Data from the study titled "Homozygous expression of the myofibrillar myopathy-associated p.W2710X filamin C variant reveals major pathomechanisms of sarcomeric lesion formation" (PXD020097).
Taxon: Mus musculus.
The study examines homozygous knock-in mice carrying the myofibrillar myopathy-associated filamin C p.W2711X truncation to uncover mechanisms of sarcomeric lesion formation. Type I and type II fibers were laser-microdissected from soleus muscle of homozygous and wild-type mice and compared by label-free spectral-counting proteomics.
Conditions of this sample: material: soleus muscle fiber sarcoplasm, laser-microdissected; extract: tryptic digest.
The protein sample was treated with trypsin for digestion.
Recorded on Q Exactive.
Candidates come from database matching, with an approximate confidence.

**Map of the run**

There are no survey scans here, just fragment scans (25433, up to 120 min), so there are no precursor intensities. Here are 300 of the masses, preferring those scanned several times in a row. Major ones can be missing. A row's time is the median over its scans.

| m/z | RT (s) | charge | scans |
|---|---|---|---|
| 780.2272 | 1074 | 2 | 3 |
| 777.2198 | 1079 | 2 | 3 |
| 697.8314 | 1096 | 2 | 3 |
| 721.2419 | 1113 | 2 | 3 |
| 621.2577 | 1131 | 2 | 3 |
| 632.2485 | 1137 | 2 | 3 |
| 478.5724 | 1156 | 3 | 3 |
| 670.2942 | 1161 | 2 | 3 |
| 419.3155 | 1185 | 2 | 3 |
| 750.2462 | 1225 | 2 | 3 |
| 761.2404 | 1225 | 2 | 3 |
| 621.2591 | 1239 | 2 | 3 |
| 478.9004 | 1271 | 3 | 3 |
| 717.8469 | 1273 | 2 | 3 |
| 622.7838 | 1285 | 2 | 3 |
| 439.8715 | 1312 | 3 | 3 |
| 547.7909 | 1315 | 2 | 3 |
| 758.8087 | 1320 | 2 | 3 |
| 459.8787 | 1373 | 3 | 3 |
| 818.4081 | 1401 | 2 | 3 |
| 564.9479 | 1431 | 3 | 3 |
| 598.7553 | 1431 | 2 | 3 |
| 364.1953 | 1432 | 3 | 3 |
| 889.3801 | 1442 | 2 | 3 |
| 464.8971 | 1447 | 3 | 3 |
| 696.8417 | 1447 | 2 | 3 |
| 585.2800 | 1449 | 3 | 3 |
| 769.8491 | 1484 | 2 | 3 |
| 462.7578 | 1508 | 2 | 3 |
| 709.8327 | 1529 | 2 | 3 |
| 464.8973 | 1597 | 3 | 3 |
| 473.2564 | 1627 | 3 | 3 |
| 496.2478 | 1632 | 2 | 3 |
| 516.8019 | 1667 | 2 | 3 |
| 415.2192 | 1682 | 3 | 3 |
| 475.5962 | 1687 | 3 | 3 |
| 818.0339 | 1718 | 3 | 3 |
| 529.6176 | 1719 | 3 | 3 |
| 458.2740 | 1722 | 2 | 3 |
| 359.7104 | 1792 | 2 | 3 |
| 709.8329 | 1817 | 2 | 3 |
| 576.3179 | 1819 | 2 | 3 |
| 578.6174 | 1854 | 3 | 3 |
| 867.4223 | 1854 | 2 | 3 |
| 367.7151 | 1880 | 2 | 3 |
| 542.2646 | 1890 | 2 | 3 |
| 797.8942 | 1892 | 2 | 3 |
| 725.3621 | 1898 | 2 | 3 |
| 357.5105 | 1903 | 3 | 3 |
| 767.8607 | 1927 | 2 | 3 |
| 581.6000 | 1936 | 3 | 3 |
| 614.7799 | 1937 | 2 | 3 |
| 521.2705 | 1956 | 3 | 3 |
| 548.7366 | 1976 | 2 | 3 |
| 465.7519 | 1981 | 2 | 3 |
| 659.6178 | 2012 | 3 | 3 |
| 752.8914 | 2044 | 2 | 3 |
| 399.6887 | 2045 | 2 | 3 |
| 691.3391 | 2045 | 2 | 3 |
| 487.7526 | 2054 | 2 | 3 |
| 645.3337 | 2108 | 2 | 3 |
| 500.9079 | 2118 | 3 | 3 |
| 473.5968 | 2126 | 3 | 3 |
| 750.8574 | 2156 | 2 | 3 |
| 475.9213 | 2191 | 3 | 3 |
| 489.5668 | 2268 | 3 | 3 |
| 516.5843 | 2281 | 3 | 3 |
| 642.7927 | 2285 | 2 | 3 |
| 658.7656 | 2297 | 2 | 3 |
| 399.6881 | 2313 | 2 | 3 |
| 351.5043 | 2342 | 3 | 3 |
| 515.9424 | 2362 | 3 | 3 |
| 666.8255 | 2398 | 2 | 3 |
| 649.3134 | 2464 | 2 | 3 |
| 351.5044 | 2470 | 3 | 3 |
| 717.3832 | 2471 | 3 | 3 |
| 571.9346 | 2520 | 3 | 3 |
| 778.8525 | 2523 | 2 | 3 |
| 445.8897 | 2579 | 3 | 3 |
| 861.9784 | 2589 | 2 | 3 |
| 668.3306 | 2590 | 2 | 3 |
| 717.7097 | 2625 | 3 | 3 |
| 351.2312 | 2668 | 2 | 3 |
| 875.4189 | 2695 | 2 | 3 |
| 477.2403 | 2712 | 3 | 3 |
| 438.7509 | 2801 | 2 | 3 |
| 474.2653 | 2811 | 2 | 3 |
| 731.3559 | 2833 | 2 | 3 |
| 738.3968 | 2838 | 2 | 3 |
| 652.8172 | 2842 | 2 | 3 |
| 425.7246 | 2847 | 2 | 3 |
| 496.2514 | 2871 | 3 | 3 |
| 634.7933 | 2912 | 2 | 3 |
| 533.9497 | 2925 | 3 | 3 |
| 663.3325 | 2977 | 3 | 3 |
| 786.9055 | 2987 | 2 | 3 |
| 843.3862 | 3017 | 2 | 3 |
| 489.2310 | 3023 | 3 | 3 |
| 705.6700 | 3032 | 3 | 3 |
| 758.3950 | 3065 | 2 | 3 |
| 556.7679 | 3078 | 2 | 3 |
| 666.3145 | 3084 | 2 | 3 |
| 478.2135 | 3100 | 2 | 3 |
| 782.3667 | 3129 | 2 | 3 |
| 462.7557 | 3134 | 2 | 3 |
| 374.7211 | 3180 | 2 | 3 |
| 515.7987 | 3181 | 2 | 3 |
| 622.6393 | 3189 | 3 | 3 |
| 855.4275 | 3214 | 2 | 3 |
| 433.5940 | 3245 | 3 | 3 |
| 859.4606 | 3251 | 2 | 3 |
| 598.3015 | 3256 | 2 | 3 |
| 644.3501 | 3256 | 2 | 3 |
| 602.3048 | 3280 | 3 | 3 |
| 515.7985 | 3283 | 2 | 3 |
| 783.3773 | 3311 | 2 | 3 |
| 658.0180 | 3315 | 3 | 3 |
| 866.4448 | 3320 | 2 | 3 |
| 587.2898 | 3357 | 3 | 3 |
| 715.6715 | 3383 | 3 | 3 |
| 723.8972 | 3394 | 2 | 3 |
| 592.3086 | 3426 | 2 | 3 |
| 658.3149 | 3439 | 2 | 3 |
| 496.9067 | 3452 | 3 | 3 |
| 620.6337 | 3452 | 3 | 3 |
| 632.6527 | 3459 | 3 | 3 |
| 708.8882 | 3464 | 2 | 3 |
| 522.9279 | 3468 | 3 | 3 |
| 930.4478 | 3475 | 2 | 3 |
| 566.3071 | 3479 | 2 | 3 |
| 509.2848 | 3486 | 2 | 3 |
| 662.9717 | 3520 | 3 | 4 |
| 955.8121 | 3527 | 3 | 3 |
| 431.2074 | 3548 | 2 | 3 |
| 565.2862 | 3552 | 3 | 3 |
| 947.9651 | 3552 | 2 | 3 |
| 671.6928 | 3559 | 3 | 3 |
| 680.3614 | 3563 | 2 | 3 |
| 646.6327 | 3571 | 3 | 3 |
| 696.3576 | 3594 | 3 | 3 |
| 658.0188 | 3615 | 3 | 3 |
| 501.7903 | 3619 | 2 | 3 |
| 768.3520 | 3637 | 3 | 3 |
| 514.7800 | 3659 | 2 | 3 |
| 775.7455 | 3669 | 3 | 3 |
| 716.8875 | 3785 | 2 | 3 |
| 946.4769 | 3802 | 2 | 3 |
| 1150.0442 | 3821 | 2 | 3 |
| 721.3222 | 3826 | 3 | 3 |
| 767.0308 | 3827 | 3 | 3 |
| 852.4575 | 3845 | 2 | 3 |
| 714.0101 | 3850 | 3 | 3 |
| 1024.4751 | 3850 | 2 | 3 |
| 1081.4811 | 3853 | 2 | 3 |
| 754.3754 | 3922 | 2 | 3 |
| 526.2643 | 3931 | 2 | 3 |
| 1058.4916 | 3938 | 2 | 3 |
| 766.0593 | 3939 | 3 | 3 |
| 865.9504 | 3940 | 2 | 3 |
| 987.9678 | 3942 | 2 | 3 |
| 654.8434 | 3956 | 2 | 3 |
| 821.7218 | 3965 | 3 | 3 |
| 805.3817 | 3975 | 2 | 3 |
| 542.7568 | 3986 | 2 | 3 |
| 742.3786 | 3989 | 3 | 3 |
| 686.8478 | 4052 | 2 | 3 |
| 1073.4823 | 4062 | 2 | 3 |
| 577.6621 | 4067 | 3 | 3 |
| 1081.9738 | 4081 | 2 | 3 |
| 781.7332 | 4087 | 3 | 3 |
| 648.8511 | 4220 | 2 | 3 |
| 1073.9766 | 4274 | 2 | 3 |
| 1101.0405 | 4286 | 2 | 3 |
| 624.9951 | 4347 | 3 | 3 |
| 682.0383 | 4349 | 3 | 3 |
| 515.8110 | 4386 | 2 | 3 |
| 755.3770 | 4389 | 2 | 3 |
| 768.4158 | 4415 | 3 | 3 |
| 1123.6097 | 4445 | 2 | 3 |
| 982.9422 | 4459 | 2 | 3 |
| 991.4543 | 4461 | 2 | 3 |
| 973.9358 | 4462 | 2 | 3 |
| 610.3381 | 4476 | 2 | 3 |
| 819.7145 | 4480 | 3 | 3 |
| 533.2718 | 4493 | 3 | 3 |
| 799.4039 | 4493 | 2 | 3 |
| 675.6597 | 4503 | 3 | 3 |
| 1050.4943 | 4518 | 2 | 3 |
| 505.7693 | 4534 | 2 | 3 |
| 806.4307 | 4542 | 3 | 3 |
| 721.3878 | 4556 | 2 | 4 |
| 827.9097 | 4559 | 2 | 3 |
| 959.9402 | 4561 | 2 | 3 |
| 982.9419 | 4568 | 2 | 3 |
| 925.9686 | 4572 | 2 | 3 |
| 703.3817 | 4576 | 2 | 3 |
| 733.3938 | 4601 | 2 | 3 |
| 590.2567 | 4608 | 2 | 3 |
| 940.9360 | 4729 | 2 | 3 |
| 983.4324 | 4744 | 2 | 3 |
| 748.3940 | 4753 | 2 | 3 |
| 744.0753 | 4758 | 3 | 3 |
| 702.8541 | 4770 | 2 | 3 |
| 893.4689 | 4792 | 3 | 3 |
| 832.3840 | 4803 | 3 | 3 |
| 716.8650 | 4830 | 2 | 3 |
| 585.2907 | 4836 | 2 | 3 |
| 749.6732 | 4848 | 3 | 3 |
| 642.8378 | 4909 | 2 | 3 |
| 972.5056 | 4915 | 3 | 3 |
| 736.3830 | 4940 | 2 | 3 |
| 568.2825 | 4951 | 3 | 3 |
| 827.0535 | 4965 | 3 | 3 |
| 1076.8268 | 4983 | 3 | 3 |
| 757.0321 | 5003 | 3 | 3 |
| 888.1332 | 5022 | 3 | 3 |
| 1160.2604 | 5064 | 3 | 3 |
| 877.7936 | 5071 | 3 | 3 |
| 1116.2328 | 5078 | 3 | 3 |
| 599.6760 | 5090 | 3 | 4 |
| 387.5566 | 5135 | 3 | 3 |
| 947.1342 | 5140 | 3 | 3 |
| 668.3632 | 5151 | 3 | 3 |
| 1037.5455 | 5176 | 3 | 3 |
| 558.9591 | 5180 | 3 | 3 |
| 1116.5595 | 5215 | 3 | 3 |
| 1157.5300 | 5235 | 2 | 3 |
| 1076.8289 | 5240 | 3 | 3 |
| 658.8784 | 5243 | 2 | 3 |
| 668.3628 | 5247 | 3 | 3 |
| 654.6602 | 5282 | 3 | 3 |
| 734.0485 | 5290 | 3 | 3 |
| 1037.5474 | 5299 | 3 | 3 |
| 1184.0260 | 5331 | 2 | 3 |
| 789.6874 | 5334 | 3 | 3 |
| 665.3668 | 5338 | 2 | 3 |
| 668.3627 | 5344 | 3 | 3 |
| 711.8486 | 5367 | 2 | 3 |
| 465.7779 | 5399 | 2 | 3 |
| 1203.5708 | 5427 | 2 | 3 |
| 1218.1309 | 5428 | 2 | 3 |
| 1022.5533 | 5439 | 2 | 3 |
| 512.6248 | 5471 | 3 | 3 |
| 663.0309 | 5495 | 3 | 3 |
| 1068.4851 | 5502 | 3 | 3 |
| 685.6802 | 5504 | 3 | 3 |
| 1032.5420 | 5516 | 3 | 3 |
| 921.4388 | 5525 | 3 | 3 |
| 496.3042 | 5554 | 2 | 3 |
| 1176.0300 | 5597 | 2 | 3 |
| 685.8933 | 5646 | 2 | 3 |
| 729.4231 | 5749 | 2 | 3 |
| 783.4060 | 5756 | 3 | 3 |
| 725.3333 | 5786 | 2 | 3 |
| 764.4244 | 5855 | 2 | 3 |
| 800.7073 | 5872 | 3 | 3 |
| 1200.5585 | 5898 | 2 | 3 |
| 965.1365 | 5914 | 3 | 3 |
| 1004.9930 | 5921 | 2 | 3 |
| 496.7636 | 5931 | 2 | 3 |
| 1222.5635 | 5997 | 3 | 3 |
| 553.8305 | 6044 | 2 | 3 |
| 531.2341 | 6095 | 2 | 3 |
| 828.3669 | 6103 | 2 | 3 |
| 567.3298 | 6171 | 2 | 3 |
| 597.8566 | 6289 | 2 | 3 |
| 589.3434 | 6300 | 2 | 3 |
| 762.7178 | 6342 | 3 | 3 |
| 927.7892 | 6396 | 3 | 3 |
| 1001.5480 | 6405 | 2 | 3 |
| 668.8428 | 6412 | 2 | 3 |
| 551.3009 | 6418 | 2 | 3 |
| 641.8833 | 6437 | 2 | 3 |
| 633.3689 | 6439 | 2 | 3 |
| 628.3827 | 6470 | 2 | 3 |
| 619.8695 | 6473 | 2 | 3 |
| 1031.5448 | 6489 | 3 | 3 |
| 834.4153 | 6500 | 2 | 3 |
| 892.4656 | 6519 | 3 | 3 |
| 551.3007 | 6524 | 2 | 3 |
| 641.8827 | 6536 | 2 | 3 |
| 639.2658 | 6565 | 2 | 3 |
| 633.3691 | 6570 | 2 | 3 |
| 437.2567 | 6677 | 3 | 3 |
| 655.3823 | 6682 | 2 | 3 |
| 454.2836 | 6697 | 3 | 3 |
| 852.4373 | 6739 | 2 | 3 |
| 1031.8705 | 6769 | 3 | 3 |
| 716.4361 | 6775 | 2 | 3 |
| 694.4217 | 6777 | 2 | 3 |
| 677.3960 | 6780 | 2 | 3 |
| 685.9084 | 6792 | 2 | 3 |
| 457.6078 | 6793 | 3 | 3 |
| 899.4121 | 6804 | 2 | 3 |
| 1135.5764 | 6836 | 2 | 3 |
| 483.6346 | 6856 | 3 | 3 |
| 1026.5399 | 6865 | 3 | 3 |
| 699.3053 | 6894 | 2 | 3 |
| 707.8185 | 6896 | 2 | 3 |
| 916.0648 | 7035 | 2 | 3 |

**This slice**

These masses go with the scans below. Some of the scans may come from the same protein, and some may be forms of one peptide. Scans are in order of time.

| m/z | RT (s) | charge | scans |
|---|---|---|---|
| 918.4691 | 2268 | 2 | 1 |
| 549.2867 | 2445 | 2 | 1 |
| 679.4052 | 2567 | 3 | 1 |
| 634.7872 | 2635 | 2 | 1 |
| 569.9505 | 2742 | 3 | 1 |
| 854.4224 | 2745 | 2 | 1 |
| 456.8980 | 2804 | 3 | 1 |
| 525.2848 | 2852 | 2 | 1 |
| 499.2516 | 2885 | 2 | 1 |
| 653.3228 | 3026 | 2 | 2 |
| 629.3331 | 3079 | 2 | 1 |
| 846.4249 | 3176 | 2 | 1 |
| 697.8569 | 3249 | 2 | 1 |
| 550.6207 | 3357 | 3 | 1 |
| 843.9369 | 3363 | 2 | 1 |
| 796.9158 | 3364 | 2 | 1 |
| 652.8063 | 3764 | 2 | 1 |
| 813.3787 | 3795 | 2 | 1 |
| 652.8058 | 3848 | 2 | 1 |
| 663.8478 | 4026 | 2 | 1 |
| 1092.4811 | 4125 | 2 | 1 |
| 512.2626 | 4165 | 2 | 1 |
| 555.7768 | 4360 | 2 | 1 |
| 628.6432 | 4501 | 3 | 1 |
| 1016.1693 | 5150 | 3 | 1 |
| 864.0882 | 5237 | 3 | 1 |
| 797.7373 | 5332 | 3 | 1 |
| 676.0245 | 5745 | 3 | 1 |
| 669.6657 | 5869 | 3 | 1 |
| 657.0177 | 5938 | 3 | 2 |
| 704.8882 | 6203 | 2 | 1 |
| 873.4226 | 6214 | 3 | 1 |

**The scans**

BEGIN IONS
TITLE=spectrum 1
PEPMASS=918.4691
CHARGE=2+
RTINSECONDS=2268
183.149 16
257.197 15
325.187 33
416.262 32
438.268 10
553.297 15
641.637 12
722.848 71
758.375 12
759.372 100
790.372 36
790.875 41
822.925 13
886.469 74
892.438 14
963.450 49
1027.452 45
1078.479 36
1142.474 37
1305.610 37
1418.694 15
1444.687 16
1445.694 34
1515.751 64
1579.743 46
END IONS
Explained peaks: 886.47 [precursor-CH4SO 2+], 1515.75 [y13-CH4SO], 963.45 [y8-CH4SO], 1579.74 [y13], 1027.45 [y8], 790.88 [y13 2+ M+1], 1305.61 [y11-CH4SO], 1142.47 [y9], 1078.48 [y9-CH4SO], 790.37 [y13 2+], 325.19 [int. PLN], 416.26 [y3], 257.20 [b2], 1418.69 [y12-CH4SO], 553.30 [int. PLNID], 758.38 [y13-CH4SO 2+], 438.27 [int. PLNI]
Top hit: KKPLNIDYM(+15.99)GEDQLR (good, 90%)
From: Troponin T, slow skeletal muscle (Tnnt1, O88346)

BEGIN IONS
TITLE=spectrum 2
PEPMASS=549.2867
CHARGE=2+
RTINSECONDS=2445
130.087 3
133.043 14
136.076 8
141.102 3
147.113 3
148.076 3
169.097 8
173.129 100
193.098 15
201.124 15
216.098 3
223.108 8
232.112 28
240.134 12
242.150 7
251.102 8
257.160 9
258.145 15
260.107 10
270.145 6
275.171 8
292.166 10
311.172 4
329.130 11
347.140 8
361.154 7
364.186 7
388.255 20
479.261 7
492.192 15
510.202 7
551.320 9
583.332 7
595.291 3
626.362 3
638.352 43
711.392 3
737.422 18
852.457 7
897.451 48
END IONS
Explained peaks: 173.13 [a2], 897.45 [y7], 638.35 [y5], 232.11 [int. VC(+57.02)-CO], 388.26 [y3], 737.42 [y6], 201.12 [b2], 258.15 [y2-NH3], 133.04 [immonium C(cam)], 329.13 [int. C(+57.02)VS-H2O], 260.11 [int. VC(+57.02)], 551.32 [y4], 257.16 [y2-H2O], 251.10 [int. SY], 136.08 [immonium Y], 275.17 [y2], 347.14 [int. C(+57.02)VS], 223.11 [int. SY-CO], 364.19 [int. SYL], 361.15 [b3], 242.15 [int. LQ], 510.20 [int. C(+57.02)VSY], 147.11 [y1], 130.09 [y1-NH3]
Top hit: TVC(+57.02)VSYLQK (firm, 99%)
From: Kelch-like protein 41 (Klhl41, A2AUC9)

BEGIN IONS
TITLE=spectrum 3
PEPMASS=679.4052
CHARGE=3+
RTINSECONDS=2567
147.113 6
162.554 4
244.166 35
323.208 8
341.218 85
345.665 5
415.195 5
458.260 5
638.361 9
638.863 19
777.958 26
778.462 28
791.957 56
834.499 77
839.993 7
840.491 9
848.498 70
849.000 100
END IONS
Explained peaks: 849.00 [b15 2+ M+1], 341.22 [y3], 848.50 [b15 2+], 791.96 [b14 2+], 244.17 [y2], 840.49 [b15-NH3 2+ M+1], 638.36 [b11 2+], 323.21 [y3-H2O], 839.99 [b15-NH3 2+], 147.11 [y1], 415.20 [b3]
Top hit: EERPKPSRPVVPPLIPPK (good, 90%)
From: Troponin T, slow skeletal muscle (Tnnt1, O88346)

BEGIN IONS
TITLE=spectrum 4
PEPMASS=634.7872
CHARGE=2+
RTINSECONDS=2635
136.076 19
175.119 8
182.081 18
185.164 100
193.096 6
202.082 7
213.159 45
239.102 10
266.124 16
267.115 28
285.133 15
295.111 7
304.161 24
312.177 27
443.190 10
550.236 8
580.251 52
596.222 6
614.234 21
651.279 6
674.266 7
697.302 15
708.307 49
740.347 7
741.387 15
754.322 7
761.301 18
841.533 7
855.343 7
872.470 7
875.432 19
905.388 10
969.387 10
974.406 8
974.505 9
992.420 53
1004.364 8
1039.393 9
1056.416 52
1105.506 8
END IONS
Explained peaks: 185.16 [a2], 992.42 [y10-CH4SO], 1056.42 [y10], 580.25 [y5], 708.31 [y7], 213.16 [b2], 136.08 [immonium Y], 182.08 [y1], 266.12 [int. GAH], 285.13 [int. HF], 905.39 [y9-CH4SO], 239.10 [y2], 443.19 [y4], 969.39 [y9], 1039.39 [y10-NH3], 1105.51 [y11-CH4SO], 855.34 [y8], 202.08 [int. SN], 651.28 [y6]
Top hit: VLSNM(+15.99)GAHFGGY (firm, 99%)
From: Troponin T, slow skeletal muscle (Tnnt1, O88346)

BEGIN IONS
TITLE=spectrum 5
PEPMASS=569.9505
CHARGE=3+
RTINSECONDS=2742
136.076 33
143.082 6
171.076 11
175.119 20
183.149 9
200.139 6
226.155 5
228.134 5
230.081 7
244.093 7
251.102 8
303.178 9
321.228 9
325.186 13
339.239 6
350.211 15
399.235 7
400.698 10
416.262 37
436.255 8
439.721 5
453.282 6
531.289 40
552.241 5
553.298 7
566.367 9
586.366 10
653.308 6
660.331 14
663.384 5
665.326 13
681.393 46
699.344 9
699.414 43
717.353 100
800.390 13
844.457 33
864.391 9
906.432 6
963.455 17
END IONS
Explained peaks: 717.35 [y6], 681.39 [b6], 531.29 [y4], 416.26 [y3], 844.46 [b7], 136.08 [immonium Y], 175.12 [y1], 963.46 [y8-CH4SO], 660.33 [y5], 325.19 [int. PLN], 800.39 [y7-CH4SO], 321.23 [b3-H2O], 566.37 [b5], 699.34 [y6-H2O], 864.39 [y7], 436.26 [b4-NH3], 553.30 [int. PLNID], 244.09 [int. DQ], 399.24 [y3-NH3], 200.14 [int. LN-CO], 339.24 [b3], 453.28 [b4], 228.13 [int. LN], 663.38 [b6-H2O], 226.16 [b2]
Top hit: KPLNIDYM(+15.99)GEDQLR (firm, 99%)
From: Troponin T, slow skeletal muscle (Tnnt1, O88346)

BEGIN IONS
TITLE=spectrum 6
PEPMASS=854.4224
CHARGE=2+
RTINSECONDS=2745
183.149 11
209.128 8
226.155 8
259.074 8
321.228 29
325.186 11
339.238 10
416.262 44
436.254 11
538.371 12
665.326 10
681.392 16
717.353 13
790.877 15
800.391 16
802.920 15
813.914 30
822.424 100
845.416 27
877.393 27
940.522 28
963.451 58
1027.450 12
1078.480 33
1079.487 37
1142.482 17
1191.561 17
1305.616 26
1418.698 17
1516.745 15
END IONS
Same neutral mass as scan 5, in a different charge state and at about the same time. Shared peaks include scan 5's b2, b3, b6, y3 and y6.
Explained peaks: 822.42 [precursor-CH4SO 2+], 963.45 [y8-CH4SO], 416.26 [y3], 1079.49 [y9-CH4SO M+1], 1078.48 [y9-CH4SO], 321.23 [b3-H2O], 845.42 [precursor-H2O 2+], 1305.62 [y11-CH4SO], 1142.48 [y9], 1418.70 [y12-CH4SO], 1191.56 [y10-CH4SO], 681.39 [b6], 800.39 [y7-CH4SO], 717.35 [y6], 1027.45 [y8], 325.19 [int. PLN], 436.25 [b4-NH3], 339.24 [b3], 226.16 [b2], 209.13 [b2-NH3]
Top hit: KPLNIDYM(+15.99)GEDQLR (good, 90%)
From: Troponin T, slow skeletal muscle (Tnnt1, O88346)

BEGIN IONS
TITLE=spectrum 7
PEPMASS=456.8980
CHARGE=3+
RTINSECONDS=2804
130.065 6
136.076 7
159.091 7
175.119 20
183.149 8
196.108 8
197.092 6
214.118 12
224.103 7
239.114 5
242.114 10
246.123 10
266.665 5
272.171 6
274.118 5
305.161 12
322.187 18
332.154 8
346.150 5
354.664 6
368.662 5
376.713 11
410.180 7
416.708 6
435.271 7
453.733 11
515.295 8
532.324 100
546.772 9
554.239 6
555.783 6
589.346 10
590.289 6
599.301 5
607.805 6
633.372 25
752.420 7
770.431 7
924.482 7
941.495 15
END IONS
Explained peaks: nothing assigned
Top hit: unidentified

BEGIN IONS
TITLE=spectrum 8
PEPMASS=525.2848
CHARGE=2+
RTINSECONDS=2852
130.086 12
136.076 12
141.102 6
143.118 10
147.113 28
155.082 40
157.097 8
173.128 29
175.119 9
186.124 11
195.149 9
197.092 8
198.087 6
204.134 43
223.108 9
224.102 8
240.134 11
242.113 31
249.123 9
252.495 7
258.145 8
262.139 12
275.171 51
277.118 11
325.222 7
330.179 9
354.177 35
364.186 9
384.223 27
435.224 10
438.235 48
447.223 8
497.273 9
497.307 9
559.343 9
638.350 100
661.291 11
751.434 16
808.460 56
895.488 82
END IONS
Explained peaks: 638.35 [y6], 895.49 [y9], 808.46 [y8], 275.17 [y3], 438.24 [y4], 204.13 [y2], 155.08 [b2], 242.11 [b3], 147.11 [y1], 751.43 [y7], 130.09 [y1-NH3], 136.08 [immonium Y], 186.12 [y2-H2O], 435.22 [int. LSYA], 364.19 [int. LSY], 258.15 [y3-NH3], 224.10 [b3-H2O]
Top hit: GPSGLLSYAGK (firm, 98%)
From: NADH-cytochrome b5 reductase 1 (Cyb5r1, Q9DB73)

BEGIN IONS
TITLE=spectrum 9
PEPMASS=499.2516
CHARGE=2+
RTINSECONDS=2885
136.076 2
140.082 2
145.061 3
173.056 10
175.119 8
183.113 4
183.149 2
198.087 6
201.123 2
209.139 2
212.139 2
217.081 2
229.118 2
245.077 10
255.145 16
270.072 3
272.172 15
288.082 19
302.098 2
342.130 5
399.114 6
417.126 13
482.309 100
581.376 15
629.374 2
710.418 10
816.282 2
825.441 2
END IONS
Explained peaks: 482.31 [y4], 288.08 [b3], 255.15 [y2-NH3], 581.38 [y5], 272.17 [y2], 417.13 [b4], 710.42 [y6], 173.06 [b2], 245.08 [int. DE], 175.12 [y1], 399.11 [b4-H2O], 145.06 [a2], 270.07 [b3-H2O], 825.44 [y7], 302.10 [int. GDE], 201.12 [int. EV-CO], 229.12 [int. EV], 217.08 [int. DE-CO]
Top hit: DGDEVPLPR (firm, 99%)
From: Metaxin-1 (Mtx1, P47802)

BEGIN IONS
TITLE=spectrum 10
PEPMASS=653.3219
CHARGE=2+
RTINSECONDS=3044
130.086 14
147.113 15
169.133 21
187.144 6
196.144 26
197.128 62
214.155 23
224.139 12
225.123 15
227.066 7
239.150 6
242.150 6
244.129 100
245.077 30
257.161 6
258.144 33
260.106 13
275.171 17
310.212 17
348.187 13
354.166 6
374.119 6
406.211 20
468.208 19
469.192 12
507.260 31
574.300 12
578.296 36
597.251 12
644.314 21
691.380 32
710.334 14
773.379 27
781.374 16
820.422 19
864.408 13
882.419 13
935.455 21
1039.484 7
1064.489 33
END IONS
Explained peaks: 578.30 [y5], 1064.49 [y9], 258.14 [y2-NH3], 691.38 [y6], 507.26 [y4], 245.08 [int. ED], 214.16 [a2], 935.46 [y8], 644.31 [precursor-H2O 2+], 406.21 [y3], 468.21 [b4-H2O], 820.42 [y7], 275.17 [y2], 781.37 [b7-H2O], 225.12 [b2-NH3], 147.11 [y1], 710.33 [b6-H2O], 130.09 [y1-NH3], 882.42 [b8-H2O], 260.11 [int. MQ], 469.19 [b4-NH3], 597.25 [b5-H2O], 224.14 [b2-H2O], 227.07 [int. ED-H2O], 374.12 [int. EDE], 354.17 [b3-NH3], 257.16 [y2-H2O], 242.15 [b2]
Top hit: QLEDELATMQK (firm, 99%)
From: Tropomyosin alpha-3 chain (Tpm3, P21107)

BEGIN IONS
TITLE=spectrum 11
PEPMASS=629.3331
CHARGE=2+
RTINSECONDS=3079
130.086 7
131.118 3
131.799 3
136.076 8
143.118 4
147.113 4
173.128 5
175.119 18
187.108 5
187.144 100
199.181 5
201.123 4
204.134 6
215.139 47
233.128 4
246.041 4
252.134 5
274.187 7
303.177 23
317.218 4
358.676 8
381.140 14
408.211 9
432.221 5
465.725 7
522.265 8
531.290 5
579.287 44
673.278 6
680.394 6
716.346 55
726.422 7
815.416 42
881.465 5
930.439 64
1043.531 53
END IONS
Explained peaks: 187.14 [a2], 930.44 [y7], 716.35 [y5], 1043.53 [y8], 215.14 [b2], 579.29 [y4], 815.42 [y6], 303.18 [y2], 175.12 [y1], 408.21 [y6 2+], 522.27 [y8 2+], 358.68 [y5 2+], 465.73 [y7 2+], 432.22 [y3]
Top hit: TLIDVHFEQR (firm, 99%)
From: Troponin T, slow skeletal muscle (Tnnt1, O88346)

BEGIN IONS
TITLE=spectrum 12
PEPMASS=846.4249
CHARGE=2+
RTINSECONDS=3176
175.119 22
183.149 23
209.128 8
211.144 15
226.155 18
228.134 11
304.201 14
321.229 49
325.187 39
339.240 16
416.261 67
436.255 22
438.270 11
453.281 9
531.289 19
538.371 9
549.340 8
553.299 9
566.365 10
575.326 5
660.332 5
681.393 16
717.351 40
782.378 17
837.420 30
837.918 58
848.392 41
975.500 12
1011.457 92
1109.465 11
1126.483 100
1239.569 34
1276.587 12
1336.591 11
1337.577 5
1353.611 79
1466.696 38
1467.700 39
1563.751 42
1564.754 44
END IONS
Relative to scan 5, this peptide measures about 15.99 Da lighter. Recurring here: that scan's b4, b5, b6, y1, y3, y4, y5 and y6. Shifted by that mass: scan 5's y7 to 848.39.
Explained peaks: 1126.48 [y9], 1011.46 [y8], 1353.61 [y11], 416.26 [y3], 837.92 [precursor-NH3 2+], 321.23 [b3-H2O], 1564.75 [y13 M+1], 1563.75 [y13], 848.39 [y7], 717.35 [y6], 1467.70 [y12 M+1], 325.19 [int. PLN], 1466.70 [y12], 1239.57 [y10], 837.42 [precursor-H2O 2+], 183.15 [int. PL-CO], 175.12 [y1], 436.26 [b4-NH3], 531.29 [y4], 226.16 [b2], 782.38 [y13 2+], 681.39 [b6], 339.24 [b3], 211.14 [int. PL], 975.50 [b8], 1276.59 [b11], 1336.59 [y11-NH3], 438.27 [int. PLNI], 228.13 [int. LN], 1109.47 [y9-NH3], 566.37 [b5], 538.37 [a5], 553.30 [int. PLNID], 453.28 [b4], 549.34 [b5-NH3], 209.13 [b2-NH3], 660.33 [y5]
Top hit: KPLNIDYMGEDQLR (firm, 99%)
From: Troponin T, slow skeletal muscle (Tnnt1, O88346)

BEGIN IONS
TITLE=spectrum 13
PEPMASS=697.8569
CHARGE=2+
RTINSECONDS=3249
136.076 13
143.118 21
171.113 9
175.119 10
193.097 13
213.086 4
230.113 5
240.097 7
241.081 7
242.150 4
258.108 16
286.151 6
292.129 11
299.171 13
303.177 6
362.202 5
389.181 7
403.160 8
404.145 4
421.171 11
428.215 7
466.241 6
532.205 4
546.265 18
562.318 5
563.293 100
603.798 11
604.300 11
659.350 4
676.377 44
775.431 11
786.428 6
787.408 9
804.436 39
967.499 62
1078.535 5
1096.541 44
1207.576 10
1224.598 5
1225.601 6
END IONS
Explained peaks: 563.29 [y4], 967.50 [y7], 1096.54 [y8], 676.38 [y5], 804.44 [y6], 143.12 [a2], 546.27 [y4-NH3], 258.11 [int. QE], 136.08 [immonium Y], 299.17 [b3], 421.17 [int. QEY], 604.30 [y9-H2O 2+ M+1], 603.80 [y9-H2O 2+], 292.13 [int. YQ], 175.12 [y1], 1207.58 [y9-NH3], 787.41 [y6-NH3], 171.11 [b2], 403.16 [int. QEY-H2O], 428.22 [b4], 240.10 [int. QE-H2O], 389.18 [int. PYQ], 286.15 [y2-NH3], 1225.60 [y9 M+1], 466.24 [y3], 303.18 [y2], 1078.54 [y8-H2O], 1224.60 [y9], 230.11 [int. QE-CO], 242.15 [int. LQ], 659.35 [y5-NH3]
Top hit: GLQEYQLPYQR (firm, 99%)
From: Telethonin (Tcap, O70548)

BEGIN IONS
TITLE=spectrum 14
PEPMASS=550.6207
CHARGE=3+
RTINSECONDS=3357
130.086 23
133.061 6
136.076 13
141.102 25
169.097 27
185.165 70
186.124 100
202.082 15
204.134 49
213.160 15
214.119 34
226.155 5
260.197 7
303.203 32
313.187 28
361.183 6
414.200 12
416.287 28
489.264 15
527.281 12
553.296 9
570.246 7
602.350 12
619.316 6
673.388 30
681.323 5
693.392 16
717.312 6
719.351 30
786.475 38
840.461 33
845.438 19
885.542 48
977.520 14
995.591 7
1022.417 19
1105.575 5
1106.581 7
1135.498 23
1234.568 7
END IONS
Explained peaks: nothing assigned
Top hit: unidentified

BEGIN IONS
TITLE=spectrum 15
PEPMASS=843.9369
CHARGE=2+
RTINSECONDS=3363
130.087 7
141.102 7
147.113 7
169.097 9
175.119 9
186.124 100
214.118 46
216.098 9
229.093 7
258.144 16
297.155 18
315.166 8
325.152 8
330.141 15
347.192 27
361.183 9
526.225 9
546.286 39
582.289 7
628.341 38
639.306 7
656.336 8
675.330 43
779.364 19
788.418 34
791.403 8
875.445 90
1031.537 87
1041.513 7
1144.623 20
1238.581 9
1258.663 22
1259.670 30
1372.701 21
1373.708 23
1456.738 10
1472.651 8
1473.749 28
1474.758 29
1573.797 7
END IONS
Explained peaks: 186.12 [a2], 875.45 [y8], 1031.54 [y9], 214.12 [b2], 675.33 [y6], 546.29 [y5], 628.34 [a6], 788.42 [y7], 1259.67 [y11 M+1], 1474.76 [y13 M+1], 1473.75 [y13], 347.19 [y3], 1373.71 [y12 M+1], 1258.66 [y11], 1372.70 [y12], 1144.62 [y10], 297.16 [b3-H2O], 258.14 [y2-H2O], 330.14 [int. TNN], 1456.74 [y13-NH3], 216.10 [int. TN], 526.23 [b5-NH3], 315.17 [b3], 656.34 [b6], 147.11 [y1], 229.09 [int. NN], 130.09 [y1-NH3], 639.31 [b6-NH3]
Top hit: NVTNNLK(+27.99)SLEAQAEK (good, 90%)
From: Tropomyosin alpha-3 chain (Tpm3, P21107)

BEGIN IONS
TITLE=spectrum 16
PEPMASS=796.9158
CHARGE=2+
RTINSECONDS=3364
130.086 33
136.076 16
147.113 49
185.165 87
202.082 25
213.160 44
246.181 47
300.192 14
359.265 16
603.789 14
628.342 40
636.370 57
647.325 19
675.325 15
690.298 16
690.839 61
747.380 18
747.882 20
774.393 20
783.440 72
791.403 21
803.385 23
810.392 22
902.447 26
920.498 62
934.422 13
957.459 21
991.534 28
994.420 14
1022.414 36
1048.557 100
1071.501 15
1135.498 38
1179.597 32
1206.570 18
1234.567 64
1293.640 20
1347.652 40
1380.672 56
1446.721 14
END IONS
Against scan 4, the neutral mass is about 324.26 Da heavier. The peaks in common include that scan's b2. Shifted by that mass: that scan's y8 to 1179.60 (y11 here), y9 to 1293.64 (y12 here), y10 to 1380.67 (y13 here).
Explained peaks: 1048.56 [y10], 185.17 [a2], 783.44 [y7], 1234.57 [b12], 920.50 [y8], 690.84 [y13 2+], 636.37 [y6], 1380.67 [y13], 147.11 [y1], 246.18 [y2], 213.16 [b2], 1347.65 [b13], 130.09 [y1-NH3], 1179.60 [y11], 991.53 [y9], 202.08 [int. SN], 810.39 [b8], 957.46 [b9], 1293.64 [y12], 747.88 [y14 2+ M+1], 647.33 [y12 2+], 1206.57 [a12], 747.38 [y14 2+], 136.08 [immonium Y], 359.27 [y3], 1071.50 [b11], 1446.72 [b14], 300.19 [b3]
Top hit: VLSNMGAHFGGYLVK (firm, 99%)
From: Troponin T, slow skeletal muscle (Tnnt1, O88346)

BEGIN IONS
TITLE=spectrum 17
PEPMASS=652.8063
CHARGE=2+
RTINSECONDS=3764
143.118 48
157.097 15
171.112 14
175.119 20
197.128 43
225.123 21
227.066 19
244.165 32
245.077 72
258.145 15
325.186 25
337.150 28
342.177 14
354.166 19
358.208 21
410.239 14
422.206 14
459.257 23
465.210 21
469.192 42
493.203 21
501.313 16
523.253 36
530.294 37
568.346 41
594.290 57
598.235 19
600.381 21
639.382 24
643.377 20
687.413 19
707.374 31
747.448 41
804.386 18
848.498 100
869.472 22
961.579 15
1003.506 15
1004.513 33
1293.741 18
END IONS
Explained peaks: 594.29 [y5], 197.13 [a2], 469.19 [b4], 530.29 [y5-CH4SO], 523.25 [y4], 707.37 [y6], 459.26 [y4-CH4SO], 225.12 [b2], 643.38 [y6-CH4SO], 598.24 [b5], 354.17 [b3], 258.15 [y2-NH3], 422.21 [y3]
Top hit: (-17.03)-QLEDELATM(+15.99)QK (firm, 99%)
From: Tropomyosin alpha-3 chain (Tpm3, P21107)
Probably co-isolated: VAPEEHPTLLTEAPLNPK, 3+, precursor 652.69. Ions: 171.11 [b2], 244.17 [y2], 358.21 [y3], 568.35 [y5], 639.38 [y6], 869.47 [y8], 1293.74 [y12]

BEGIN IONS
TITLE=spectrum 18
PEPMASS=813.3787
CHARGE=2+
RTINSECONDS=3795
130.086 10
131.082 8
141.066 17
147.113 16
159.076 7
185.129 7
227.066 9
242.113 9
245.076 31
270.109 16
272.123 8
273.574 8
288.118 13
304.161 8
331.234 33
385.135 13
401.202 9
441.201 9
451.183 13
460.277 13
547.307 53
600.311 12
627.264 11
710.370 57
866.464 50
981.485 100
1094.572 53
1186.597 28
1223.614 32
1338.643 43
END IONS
Explained peaks: 981.49 [y8], 710.37 [y6], 1094.57 [y9], 547.31 [y5], 866.46 [y7], 1338.64 [y11], 331.23 [y3], 1223.61 [y10], 245.08 [int. ED], 141.07 [b2-H2O], 147.11 [y1], 270.11 [b3-H2O], 385.14 [b4-H2O], 288.12 [b3], 451.18 [int. YSEA], 460.28 [y4], 627.26 [b6-H2O], 130.09 [y1-NH3], 227.07 [int. ED-H2O], 401.20 [int. SEAL], 272.12 [int. DK(+27.99)], 131.08 [a2], 159.08 [b2], 185.13 [int. AL]
Top hit: GTEDELDK(+27.99)YSEALK (good, 90%)
From: Tropomyosin alpha-3 chain (Tpm3, P21107) (or a close relative)

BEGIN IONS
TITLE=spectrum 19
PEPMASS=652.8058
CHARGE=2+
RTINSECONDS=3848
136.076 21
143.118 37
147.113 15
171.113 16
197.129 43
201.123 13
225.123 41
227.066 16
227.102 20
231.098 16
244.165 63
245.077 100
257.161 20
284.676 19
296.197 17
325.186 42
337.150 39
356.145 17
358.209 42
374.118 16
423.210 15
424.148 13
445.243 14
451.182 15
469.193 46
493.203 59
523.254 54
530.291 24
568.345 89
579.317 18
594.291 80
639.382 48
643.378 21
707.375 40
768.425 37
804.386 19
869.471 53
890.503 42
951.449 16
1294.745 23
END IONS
The same precursor as scan 17. Recurring here: scan 17's b2, b4, y4, y5 and y6.
Explained peaks: 594.29 [y5], 523.25 [y4], 469.19 [b4], 197.13 [a2], 225.12 [b2], 707.38 [y6], 530.29 [y5-CH4SO], 643.38 [y6-CH4SO], 257.16 [y2-H2O], 374.12 [int. EDE], 951.45 [y8], 147.11 [y1], 451.18 [b4-H2O]
Top hit: (-17.03)-QLEDELATM(+15.99)QK (firm, 99%)
From: Tropomyosin alpha-3 chain (Tpm3, P21107)
Probably co-isolated: VAPEEHPTLLTEAPLNPK, 3+, precursor 652.69. Ions: 171.11 [b2], 244.17 [y2], 358.21 [y3], 568.35 [y5], 639.38 [y6], 768.43 [y7], 869.47 [y8]

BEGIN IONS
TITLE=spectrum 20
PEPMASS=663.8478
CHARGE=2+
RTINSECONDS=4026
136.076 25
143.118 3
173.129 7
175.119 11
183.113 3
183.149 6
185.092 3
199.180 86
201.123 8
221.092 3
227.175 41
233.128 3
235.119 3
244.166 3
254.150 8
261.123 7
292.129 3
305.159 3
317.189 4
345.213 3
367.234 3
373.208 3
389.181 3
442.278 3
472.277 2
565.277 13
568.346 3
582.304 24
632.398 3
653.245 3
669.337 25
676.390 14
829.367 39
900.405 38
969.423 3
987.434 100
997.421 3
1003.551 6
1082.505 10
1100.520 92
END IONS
Explained peaks: 987.43 [y8], 1100.52 [y9], 199.18 [a2], 227.18 [b2], 829.37 [y6], 900.41 [y7], 136.08 [immonium Y], 669.34 [y5], 582.30 [y4], 565.28 [y4-NH3], 175.12 [y1], 1082.51 [y9-H2O], 201.12 [int. LS], 173.13 [int. LS-CO], 261.12 [int. PY], 969.42 [y8-H2O], 185.09 [int. SP], 183.11 [int. LS-H2O], 305.16 [y2-NH3], 233.13 [int. PY-CO]
Top hit: LILSAC(+57.02)SPYFR (firm, 99%)
From: Kelch-like protein 41 (Klhl41, A2AUC9)

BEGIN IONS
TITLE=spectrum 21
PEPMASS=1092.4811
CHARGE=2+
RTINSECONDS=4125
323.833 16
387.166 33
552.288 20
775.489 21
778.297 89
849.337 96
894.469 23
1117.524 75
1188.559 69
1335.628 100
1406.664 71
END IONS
Explained peaks: 1335.63 [y11], 849.34 [b7], 778.30 [b6], 1406.66 [y12]
Top hit: EDC(+57.02)LPYANTVLQC(+57.02)LDGC(+57.02)R (tentative, 60%)
From: Tubulin-specific chaperone D (Tbcd, Q8BYA0), if the peptide is right

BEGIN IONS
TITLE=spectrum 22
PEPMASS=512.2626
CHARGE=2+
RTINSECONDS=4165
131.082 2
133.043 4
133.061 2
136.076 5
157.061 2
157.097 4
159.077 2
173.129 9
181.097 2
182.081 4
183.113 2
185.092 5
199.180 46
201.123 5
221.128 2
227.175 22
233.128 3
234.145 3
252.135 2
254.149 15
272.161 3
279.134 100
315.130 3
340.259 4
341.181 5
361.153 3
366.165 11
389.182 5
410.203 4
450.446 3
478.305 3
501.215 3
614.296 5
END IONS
Relative to scan 20, the neutral mass is about 303.17 Da lighter. Shared peaks include that scan's b2. Moved by the same mass: that scan's y4 to 279.13 (y2 here), y5 to 366.17 (y3 here).
Explained peaks: 279.13 [y2], 199.18 [a2], 227.18 [b2], 254.15 [int. LSA-H2O], 366.17 [y3], 173.13 [int. LS-CO], 185.09 [int. SP], 201.12 [int. LS], 136.08 [immonium Y], 340.26 [b3], 157.10 [int. SP-CO], 133.04 [immonium C(cam)], 182.08 [y1], 272.16 [int. LSA], 183.11 [int. LS-H2O], 159.08 [int. SA], 131.08 [int. SA-CO]
Top hit: LILSAC(+57.02)SPY (firm, 98%)
From: Kelch-like protein 41 (Klhl41, A2AUC9)

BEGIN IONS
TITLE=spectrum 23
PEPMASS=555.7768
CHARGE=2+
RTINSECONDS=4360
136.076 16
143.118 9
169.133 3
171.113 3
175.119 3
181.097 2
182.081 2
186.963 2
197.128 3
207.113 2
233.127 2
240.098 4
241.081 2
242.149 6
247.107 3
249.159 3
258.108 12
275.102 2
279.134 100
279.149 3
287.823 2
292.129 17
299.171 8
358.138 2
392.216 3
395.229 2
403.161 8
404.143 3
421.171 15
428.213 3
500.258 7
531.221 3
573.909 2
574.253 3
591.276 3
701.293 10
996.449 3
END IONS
Relative to scan 13, the neutral mass is about 284.16 Da lighter. Recurring here: that scan's b2, b3 and b4. Shifted by that mass: scan 13's y3 to 182.08 (y1 here), y4 to 279.13 (y2 here), y5 to 392.22 (y3 here).
Explained peaks: 279.13 [y2], 292.13 [int. YQ], 136.08 [immonium Y], 421.17 [int. QEY], 258.11 [int. QE], 143.12 [a2], 403.16 [int. QEY-H2O], 299.17 [b3], 242.15 [int. LQ], 240.10 [int. QE-H2O], 171.11 [b2], 428.21 [b4], 392.22 [y3], 591.28 [b5], 574.25 [b5-NH3], 182.08 [y1]
Top hit: GLQEYQLPY (firm, 99%)
From: Telethonin (Tcap, O70548)

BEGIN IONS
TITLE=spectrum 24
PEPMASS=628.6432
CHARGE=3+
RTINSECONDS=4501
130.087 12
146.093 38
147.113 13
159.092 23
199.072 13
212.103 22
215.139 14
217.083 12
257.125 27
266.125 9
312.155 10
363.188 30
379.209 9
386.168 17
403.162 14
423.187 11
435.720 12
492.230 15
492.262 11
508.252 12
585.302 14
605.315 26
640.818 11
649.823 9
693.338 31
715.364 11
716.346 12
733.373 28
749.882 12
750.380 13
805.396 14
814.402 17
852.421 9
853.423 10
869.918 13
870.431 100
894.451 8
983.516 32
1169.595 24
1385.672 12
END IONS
Explained peaks: 870.43 [y7], 983.52 [y8], 693.34 [y11 2+], 363.19 [y3], 733.37 [y6], 257.13 [b2], 605.32 [y5], 1169.60 [y9], 159.09 [immonium W], 386.17 [b3], 814.40 [y13 2+], 492.23 [y4], 805.40 [y13-H2O 2+], 585.30 [y9 2+], 403.16 [int. SEW], 869.92 [y14-NH3 2+], 199.07 [int. SE-H2O], 750.38 [y12 2+ M+1], 147.11 [y1], 749.88 [y12 2+], 1385.67 [y11], 435.72 [y7 2+], 217.08 [int. SE], 716.35 [y6-NH3], 508.25 [int. HQLE], 130.09 [y1-NH3], 640.82 [y10-H2O 2+], 715.36 [y6-H2O], 492.26 [y8 2+], 853.42 [y7-H2O M+1], 852.42 [y7-H2O], 649.82 [y10 2+], 266.13 [int. HQ], 379.21 [int. IHQ]
Top hit: (+57.02)-AQELSEWIHQLESEK (fair, 70%)
From: Troponin T, slow skeletal muscle (Tnnt1, O88346), if the peptide is right

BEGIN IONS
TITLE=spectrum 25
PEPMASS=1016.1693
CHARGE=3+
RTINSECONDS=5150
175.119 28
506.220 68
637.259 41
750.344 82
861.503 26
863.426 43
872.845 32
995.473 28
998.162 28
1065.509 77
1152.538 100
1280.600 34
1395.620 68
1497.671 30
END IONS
Explained peaks: 1152.54 [y10], 750.34 [y6], 1065.51 [y9], 1395.62 [y13], 506.22 [y4], 863.43 [y7], 637.26 [y5], 1280.60 [y12], 175.12 [y1]
Top hit: IKPYGTVTAANSSFLTDGASAMLIMSEDR (good, 90%)
From: Trifunctional enzyme subunit beta, mitochondrial (Hadhb, Q99JY0)

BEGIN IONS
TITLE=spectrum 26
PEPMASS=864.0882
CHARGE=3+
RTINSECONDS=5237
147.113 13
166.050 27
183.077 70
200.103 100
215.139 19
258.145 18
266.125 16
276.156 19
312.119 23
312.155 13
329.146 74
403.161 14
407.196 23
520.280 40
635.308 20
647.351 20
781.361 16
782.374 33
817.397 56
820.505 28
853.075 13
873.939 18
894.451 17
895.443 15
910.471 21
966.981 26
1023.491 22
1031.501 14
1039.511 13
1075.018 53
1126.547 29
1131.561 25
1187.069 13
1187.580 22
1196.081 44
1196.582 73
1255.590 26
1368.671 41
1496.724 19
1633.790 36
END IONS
Explained peaks: 200.10 [b2], 329.15 [b3], 1196.58 [y19 2+ M+1], 183.08 [b2-NH3], 817.40 [y13 2+], 1075.02 [y17 2+], 1196.08 [y19 2+], 1368.67 [y11], 520.28 [y4], 1633.79 [y13], 782.37 [y6], 1126.55 [y9], 1255.59 [y10], 966.98 [y15 2+], 1131.56 [y18 2+], 407.20 [y3], 312.12 [b3-NH3], 1187.58 [y19-H2O 2+ M+1], 910.47 [y7], 635.31 [y5], 276.16 [y2], 1496.72 [y12], 258.15 [y2-H2O], 873.94 [y14 2+], 266.13 [int. HQ], 1031.50 [y16 2+], 403.16 [int. SEW], 1187.07 [y19-H2O 2+], 1039.51 [y8], 147.11 [y1]
Top hit: AQELSEWIHQLESEKFDLMEK (firm, 99%)
From: Troponin T, slow skeletal muscle (Tnnt1, O88346)

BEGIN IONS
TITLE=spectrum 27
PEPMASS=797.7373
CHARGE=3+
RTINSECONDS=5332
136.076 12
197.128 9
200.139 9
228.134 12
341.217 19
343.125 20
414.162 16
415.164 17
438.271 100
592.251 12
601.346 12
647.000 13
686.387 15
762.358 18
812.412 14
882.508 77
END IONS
Explained peaks: 438.27 [y4], 882.51 [y8], 341.22 [y3], 686.39 [y6], 812.41 [b8], 228.13 [b2], 136.08 [immonium Y], 200.14 [a2], 197.13 [int. PV]
Top hit: NIDGEALVGNESFYPVFTPPPK (good, 90%)
From: AMP deaminase 1 (Ampd1, Q3V1D3)

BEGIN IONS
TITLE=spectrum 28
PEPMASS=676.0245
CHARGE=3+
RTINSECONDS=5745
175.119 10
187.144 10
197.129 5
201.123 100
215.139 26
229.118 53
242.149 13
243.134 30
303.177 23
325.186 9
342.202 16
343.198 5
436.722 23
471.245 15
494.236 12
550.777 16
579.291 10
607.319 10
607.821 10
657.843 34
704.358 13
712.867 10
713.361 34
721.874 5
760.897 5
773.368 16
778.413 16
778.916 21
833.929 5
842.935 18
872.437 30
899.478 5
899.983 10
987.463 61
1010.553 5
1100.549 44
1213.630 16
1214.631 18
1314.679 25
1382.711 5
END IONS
Against scan 11, the neutral mass is about 768.40 Da heavier. Recurring here: scan 11's y1, y2 and y4.
Explained peaks: 201.12 [a2], 987.46 [y7], 229.12 [b2], 1100.55 [y8], 713.36 [y11-NH3 2+], 657.84 [y10 2+], 872.44 [y6], 243.13 [int. LE], 215.14 [int. TL], 1314.68 [y10], 303.18 [y2], 436.72 [y6 2+], 778.92 [y12 2+ M+1], 1214.63 [y9 M+1], 842.94 [y13 2+], 550.78 [y8 2+], 1213.63 [y9], 778.41 [y12 2+], 342.20 [b3], 773.37 [y5], 471.25 [b4], 242.15 [int. LQ], 494.24 [y7 2+], 187.14 [int. TL-CO], 712.87 [y11-H2O 2+], 607.82 [y9 2+ M+1], 899.98 [y14 2+ M+1], 607.32 [y9 2+], 175.12 [y1], 579.29 [y4], 325.19 [int. LQT-H2O], 343.20 [int. LQT], 899.48 [y14 2+], 833.93 [y13-H2O 2+], 197.13 [int. TL-H2O], 721.87 [y11 2+]
Top hit: DLLELQTLIDVH(+57.02)FEQR (good, 90%)
From: Troponin T, slow skeletal muscle (Tnnt1, O88346)

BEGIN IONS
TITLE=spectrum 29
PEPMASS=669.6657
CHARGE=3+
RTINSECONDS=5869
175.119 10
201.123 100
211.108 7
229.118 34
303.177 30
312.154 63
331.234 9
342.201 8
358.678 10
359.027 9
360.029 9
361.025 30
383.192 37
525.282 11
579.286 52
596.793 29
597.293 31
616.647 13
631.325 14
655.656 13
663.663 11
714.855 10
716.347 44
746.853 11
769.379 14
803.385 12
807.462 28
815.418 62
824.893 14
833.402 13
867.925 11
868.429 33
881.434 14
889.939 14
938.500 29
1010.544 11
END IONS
Explained peaks: 201.12 [a2], 815.42 [y6], 579.29 [y4], 716.35 [y5], 229.12 [b2], 303.18 [y2], 824.89 [y13-NH3 2+], 881.43 [y14-NH3 2+], 631.33 [y15 3+], 889.94 [y14 2+], 833.40 [y13 2+], 663.66 [precursor-H2O 3+], 714.86 [b12 2+], 175.12 [y1], 358.68 [y5 2+], 342.20 [b3], 211.11 [b2-H2O]
Top hit: DLLELQTLIDVHFEQR plus a calcium ion in place of two protons (+37.947 Da), site not determined (tentative, 40%)
From: Troponin T, slow skeletal muscle (Tnnt1, O88346), if the peptide is right

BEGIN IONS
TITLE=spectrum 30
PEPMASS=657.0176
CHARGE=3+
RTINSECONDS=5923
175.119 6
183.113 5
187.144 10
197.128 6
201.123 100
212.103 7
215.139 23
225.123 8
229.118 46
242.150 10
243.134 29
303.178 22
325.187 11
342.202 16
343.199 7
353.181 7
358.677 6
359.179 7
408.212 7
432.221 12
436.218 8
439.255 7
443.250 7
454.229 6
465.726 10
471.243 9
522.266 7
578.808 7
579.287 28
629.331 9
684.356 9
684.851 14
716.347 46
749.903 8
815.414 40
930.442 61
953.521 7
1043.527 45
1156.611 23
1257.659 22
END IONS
Compared with scan 28, the neutral mass is about 57.02 Da lighter. Recurring here: that scan's b2, b3, b4, y1, y2 and y4. Moved by the same mass, divided by the ion's charge: that scan's y5 to 716.35, y6 to 815.41, y6 2+ to 408.21, y7 to 930.44, y7 2+ to 465.73.
Explained peaks: 201.12 [a2], 930.44 [y7], 229.12 [b2], 716.35 [y5], 1043.53 [y8], 815.41 [y6], 243.13 [int. LE], 579.29 [y4], 215.14 [int. TL], 1156.61 [y9], 1257.66 [y10], 303.18 [y2], 342.20 [b3], 684.85 [y11-NH3 2+], 432.22 [y3], 325.19 [int. LQT-H2O], 187.14 [int. TL-CO], 242.15 [int. LQ], 465.73 [y7 2+], 629.33 [y10 2+], 684.36 [y11-H2O 2+], 471.24 [b4], 225.12 [int. LE-H2O], 749.90 [y12 2+], 443.25 [a4], 343.20 [int. LQT], 522.27 [y8 2+], 408.21 [y6 2+], 578.81 [y9 2+], 197.13 [int. TL-H2O], 175.12 [y1], 358.68 [y5 2+]
Top hit: DLLELQTLIDVHFEQR (firm, 99%)
From: Troponin T, slow skeletal muscle (Tnnt1, O88346)

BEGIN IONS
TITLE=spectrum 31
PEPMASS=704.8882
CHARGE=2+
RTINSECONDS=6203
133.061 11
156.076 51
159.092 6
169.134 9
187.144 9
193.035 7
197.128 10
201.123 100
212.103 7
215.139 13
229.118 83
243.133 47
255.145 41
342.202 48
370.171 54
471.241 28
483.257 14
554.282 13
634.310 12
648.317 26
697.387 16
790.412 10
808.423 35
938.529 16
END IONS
Compared with scan 30, this peptide measures about 560.27 Da lighter. Shared peaks include that scan's b2, b3 and b4. Shifted by that mass: that scan's y5 to 156.08 (y1 here), y6 to 255.15 (y2 here), y7 to 370.17 (y3 here), y8 to 483.26 (y4 here), y10 to 697.39 (y6 here).
Explained peaks: 201.12 [a2], 229.12 [b2], 370.17 [y3], 156.08 [y1], 342.20 [b3], 243.13 [int. LE], 255.15 [y2], 808.42 [y7-NH3], 471.24 [b4], 938.53 [y8], 697.39 [y6], 483.26 [y4], 215.14 [int. TL], 197.13 [int. TL-H2O], 187.14 [int. TL-CO]
Top hit: DLLELQTLIDVH (firm, 99%)
From: Troponin T, slow skeletal muscle (Tnnt1, O88346)

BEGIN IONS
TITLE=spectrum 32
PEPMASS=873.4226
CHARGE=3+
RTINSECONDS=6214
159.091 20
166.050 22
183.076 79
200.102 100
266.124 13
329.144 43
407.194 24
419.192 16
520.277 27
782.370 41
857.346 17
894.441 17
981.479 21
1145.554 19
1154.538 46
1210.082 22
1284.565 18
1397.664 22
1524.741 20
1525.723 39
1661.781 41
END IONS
Explained peaks: 200.10 [b2], 183.08 [b2-NH3], 1154.54 [y9], 329.14 [b3], 782.37 [y6], 1661.78 [y13], 520.28 [y4], 407.19 [y3], 1210.08 [y19 2+], 159.09 [immonium W], 1145.55 [y18 2+], 419.19 [int. K(+27.99)FD], 266.12 [int. HQ]
Top hit: AQELSEWIHQLESEK(+27.99)FDLMEK (speculative, 35%)
From: Troponin T, slow skeletal muscle (Tnnt1, O88346), if the peptide is right

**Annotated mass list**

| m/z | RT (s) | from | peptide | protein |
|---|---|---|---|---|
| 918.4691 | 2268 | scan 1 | KKPLNIDYM(+15.99)GEDQLR | Tnnt1 |
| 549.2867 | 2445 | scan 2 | TVC(+57.02)VSYLQK | Klhl41 |
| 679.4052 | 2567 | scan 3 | EERPKPSRPVVPPLIPPK | Tnnt1 |
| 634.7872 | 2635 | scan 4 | VLSNM(+15.99)GAHFGGY | Tnnt1 |
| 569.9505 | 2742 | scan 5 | KPLNIDYM(+15.99)GEDQLR | Tnnt1 |
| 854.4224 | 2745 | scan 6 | KPLNIDYM(+15.99)GEDQLR | Tnnt1 |
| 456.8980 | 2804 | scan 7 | not assigned | - |
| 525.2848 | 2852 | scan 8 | GPSGLLSYAGK | Cyb5r1 |
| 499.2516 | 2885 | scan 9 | DGDEVPLPR | Mtx1 |
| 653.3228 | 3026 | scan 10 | QLEDELATMQK | Tpm3 |
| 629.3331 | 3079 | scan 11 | TLIDVHFEQR | Tnnt1 |
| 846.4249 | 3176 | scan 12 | KPLNIDYMGEDQLR | Tnnt1 |
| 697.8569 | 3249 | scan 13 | GLQEYQLPYQR | Tcap |
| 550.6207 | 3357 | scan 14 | not assigned | - |
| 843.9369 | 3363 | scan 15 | NVTNNLK(+27.99)SLEAQAEK | Tpm3 |
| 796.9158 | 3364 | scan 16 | VLSNMGAHFGGYLVK | Tnnt1 |
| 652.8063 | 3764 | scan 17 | (-17.03)-QLEDELATM(+15.99)QK | Tpm3 |
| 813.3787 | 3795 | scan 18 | GTEDELDK(+27.99)YSEALK | Tpm3 (or a close relative) |
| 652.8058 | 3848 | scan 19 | (-17.03)-QLEDELATM(+15.99)QK | Tpm3 |
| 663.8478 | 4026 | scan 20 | LILSAC(+57.02)SPYFR | Klhl41 |
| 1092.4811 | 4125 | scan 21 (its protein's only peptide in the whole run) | EDC(+57.02)LPYANTVLQC(+57.02)LDGC(+57.02)R (uncertain) | Tbcd, if the peptide is right (rests on one peptide) |
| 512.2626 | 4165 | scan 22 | LILSAC(+57.02)SPY | Klhl41 |
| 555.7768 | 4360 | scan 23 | GLQEYQLPY | Tcap |
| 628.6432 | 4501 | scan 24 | (+57.02)-AQELSEWIHQLESEK (uncertain) | Tnnt1, if the peptide is right |
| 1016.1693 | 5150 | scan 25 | IKPYGTVTAANSSFLTDGASAMLIMSEDR | Hadhb |
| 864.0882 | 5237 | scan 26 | AQELSEWIHQLESEKFDLMEK | Tnnt1 |
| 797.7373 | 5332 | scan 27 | NIDGEALVGNESFYPVFTPPPK | Ampd1 |
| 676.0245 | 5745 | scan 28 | DLLELQTLIDVH(+57.02)FEQR | Tnnt1 |
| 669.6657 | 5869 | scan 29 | DLLELQTLIDVHFEQR, carrying a calcium ion in place of two protons (+37.947 Da) at an undetermined site (only a guess) | Tnnt1, if the peptide is right |
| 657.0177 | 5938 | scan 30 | DLLELQTLIDVHFEQR | Tnnt1 |
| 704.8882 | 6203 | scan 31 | DLLELQTLIDVH | Tnnt1 |
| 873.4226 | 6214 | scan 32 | AQELSEWIHQLESEK(+27.99)FDLMEK (only a guess) | Tnnt1, if the peptide is right |

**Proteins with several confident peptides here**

- Scans 1, 3, 4, 5, 6, 11, 12, 16, 26, 28, 30 and 31: 9 peptides of Troponin T, slow skeletal muscle (Tnnt1, O88346). These scans cover residues 37-54, 74-89, 153-167, 190-204 and 207-227 of its 262 residues. Scans 24, 29 and 32 may belong here too.
- Scans 2, 20 and 22: 3 peptides of Kelch-like protein 41 (Klhl41, A2AUC9). These scans cover residues 49-59 and 120-128 of its 606 residues.
- Scans 10, 15, 17, 18 and 19: 3 peptides of Tropomyosin alpha-3 chain (Tpm3, P21107). These scans cover residues 39-49, 53-66 and 200-214 of its 285 residues. 1 of the peptides could also come from a close relative.
- Scans 13 and 23: 2 peptides of Telethonin (Tcap, O70548). These scans cover residues 77-87 of its 167 residues.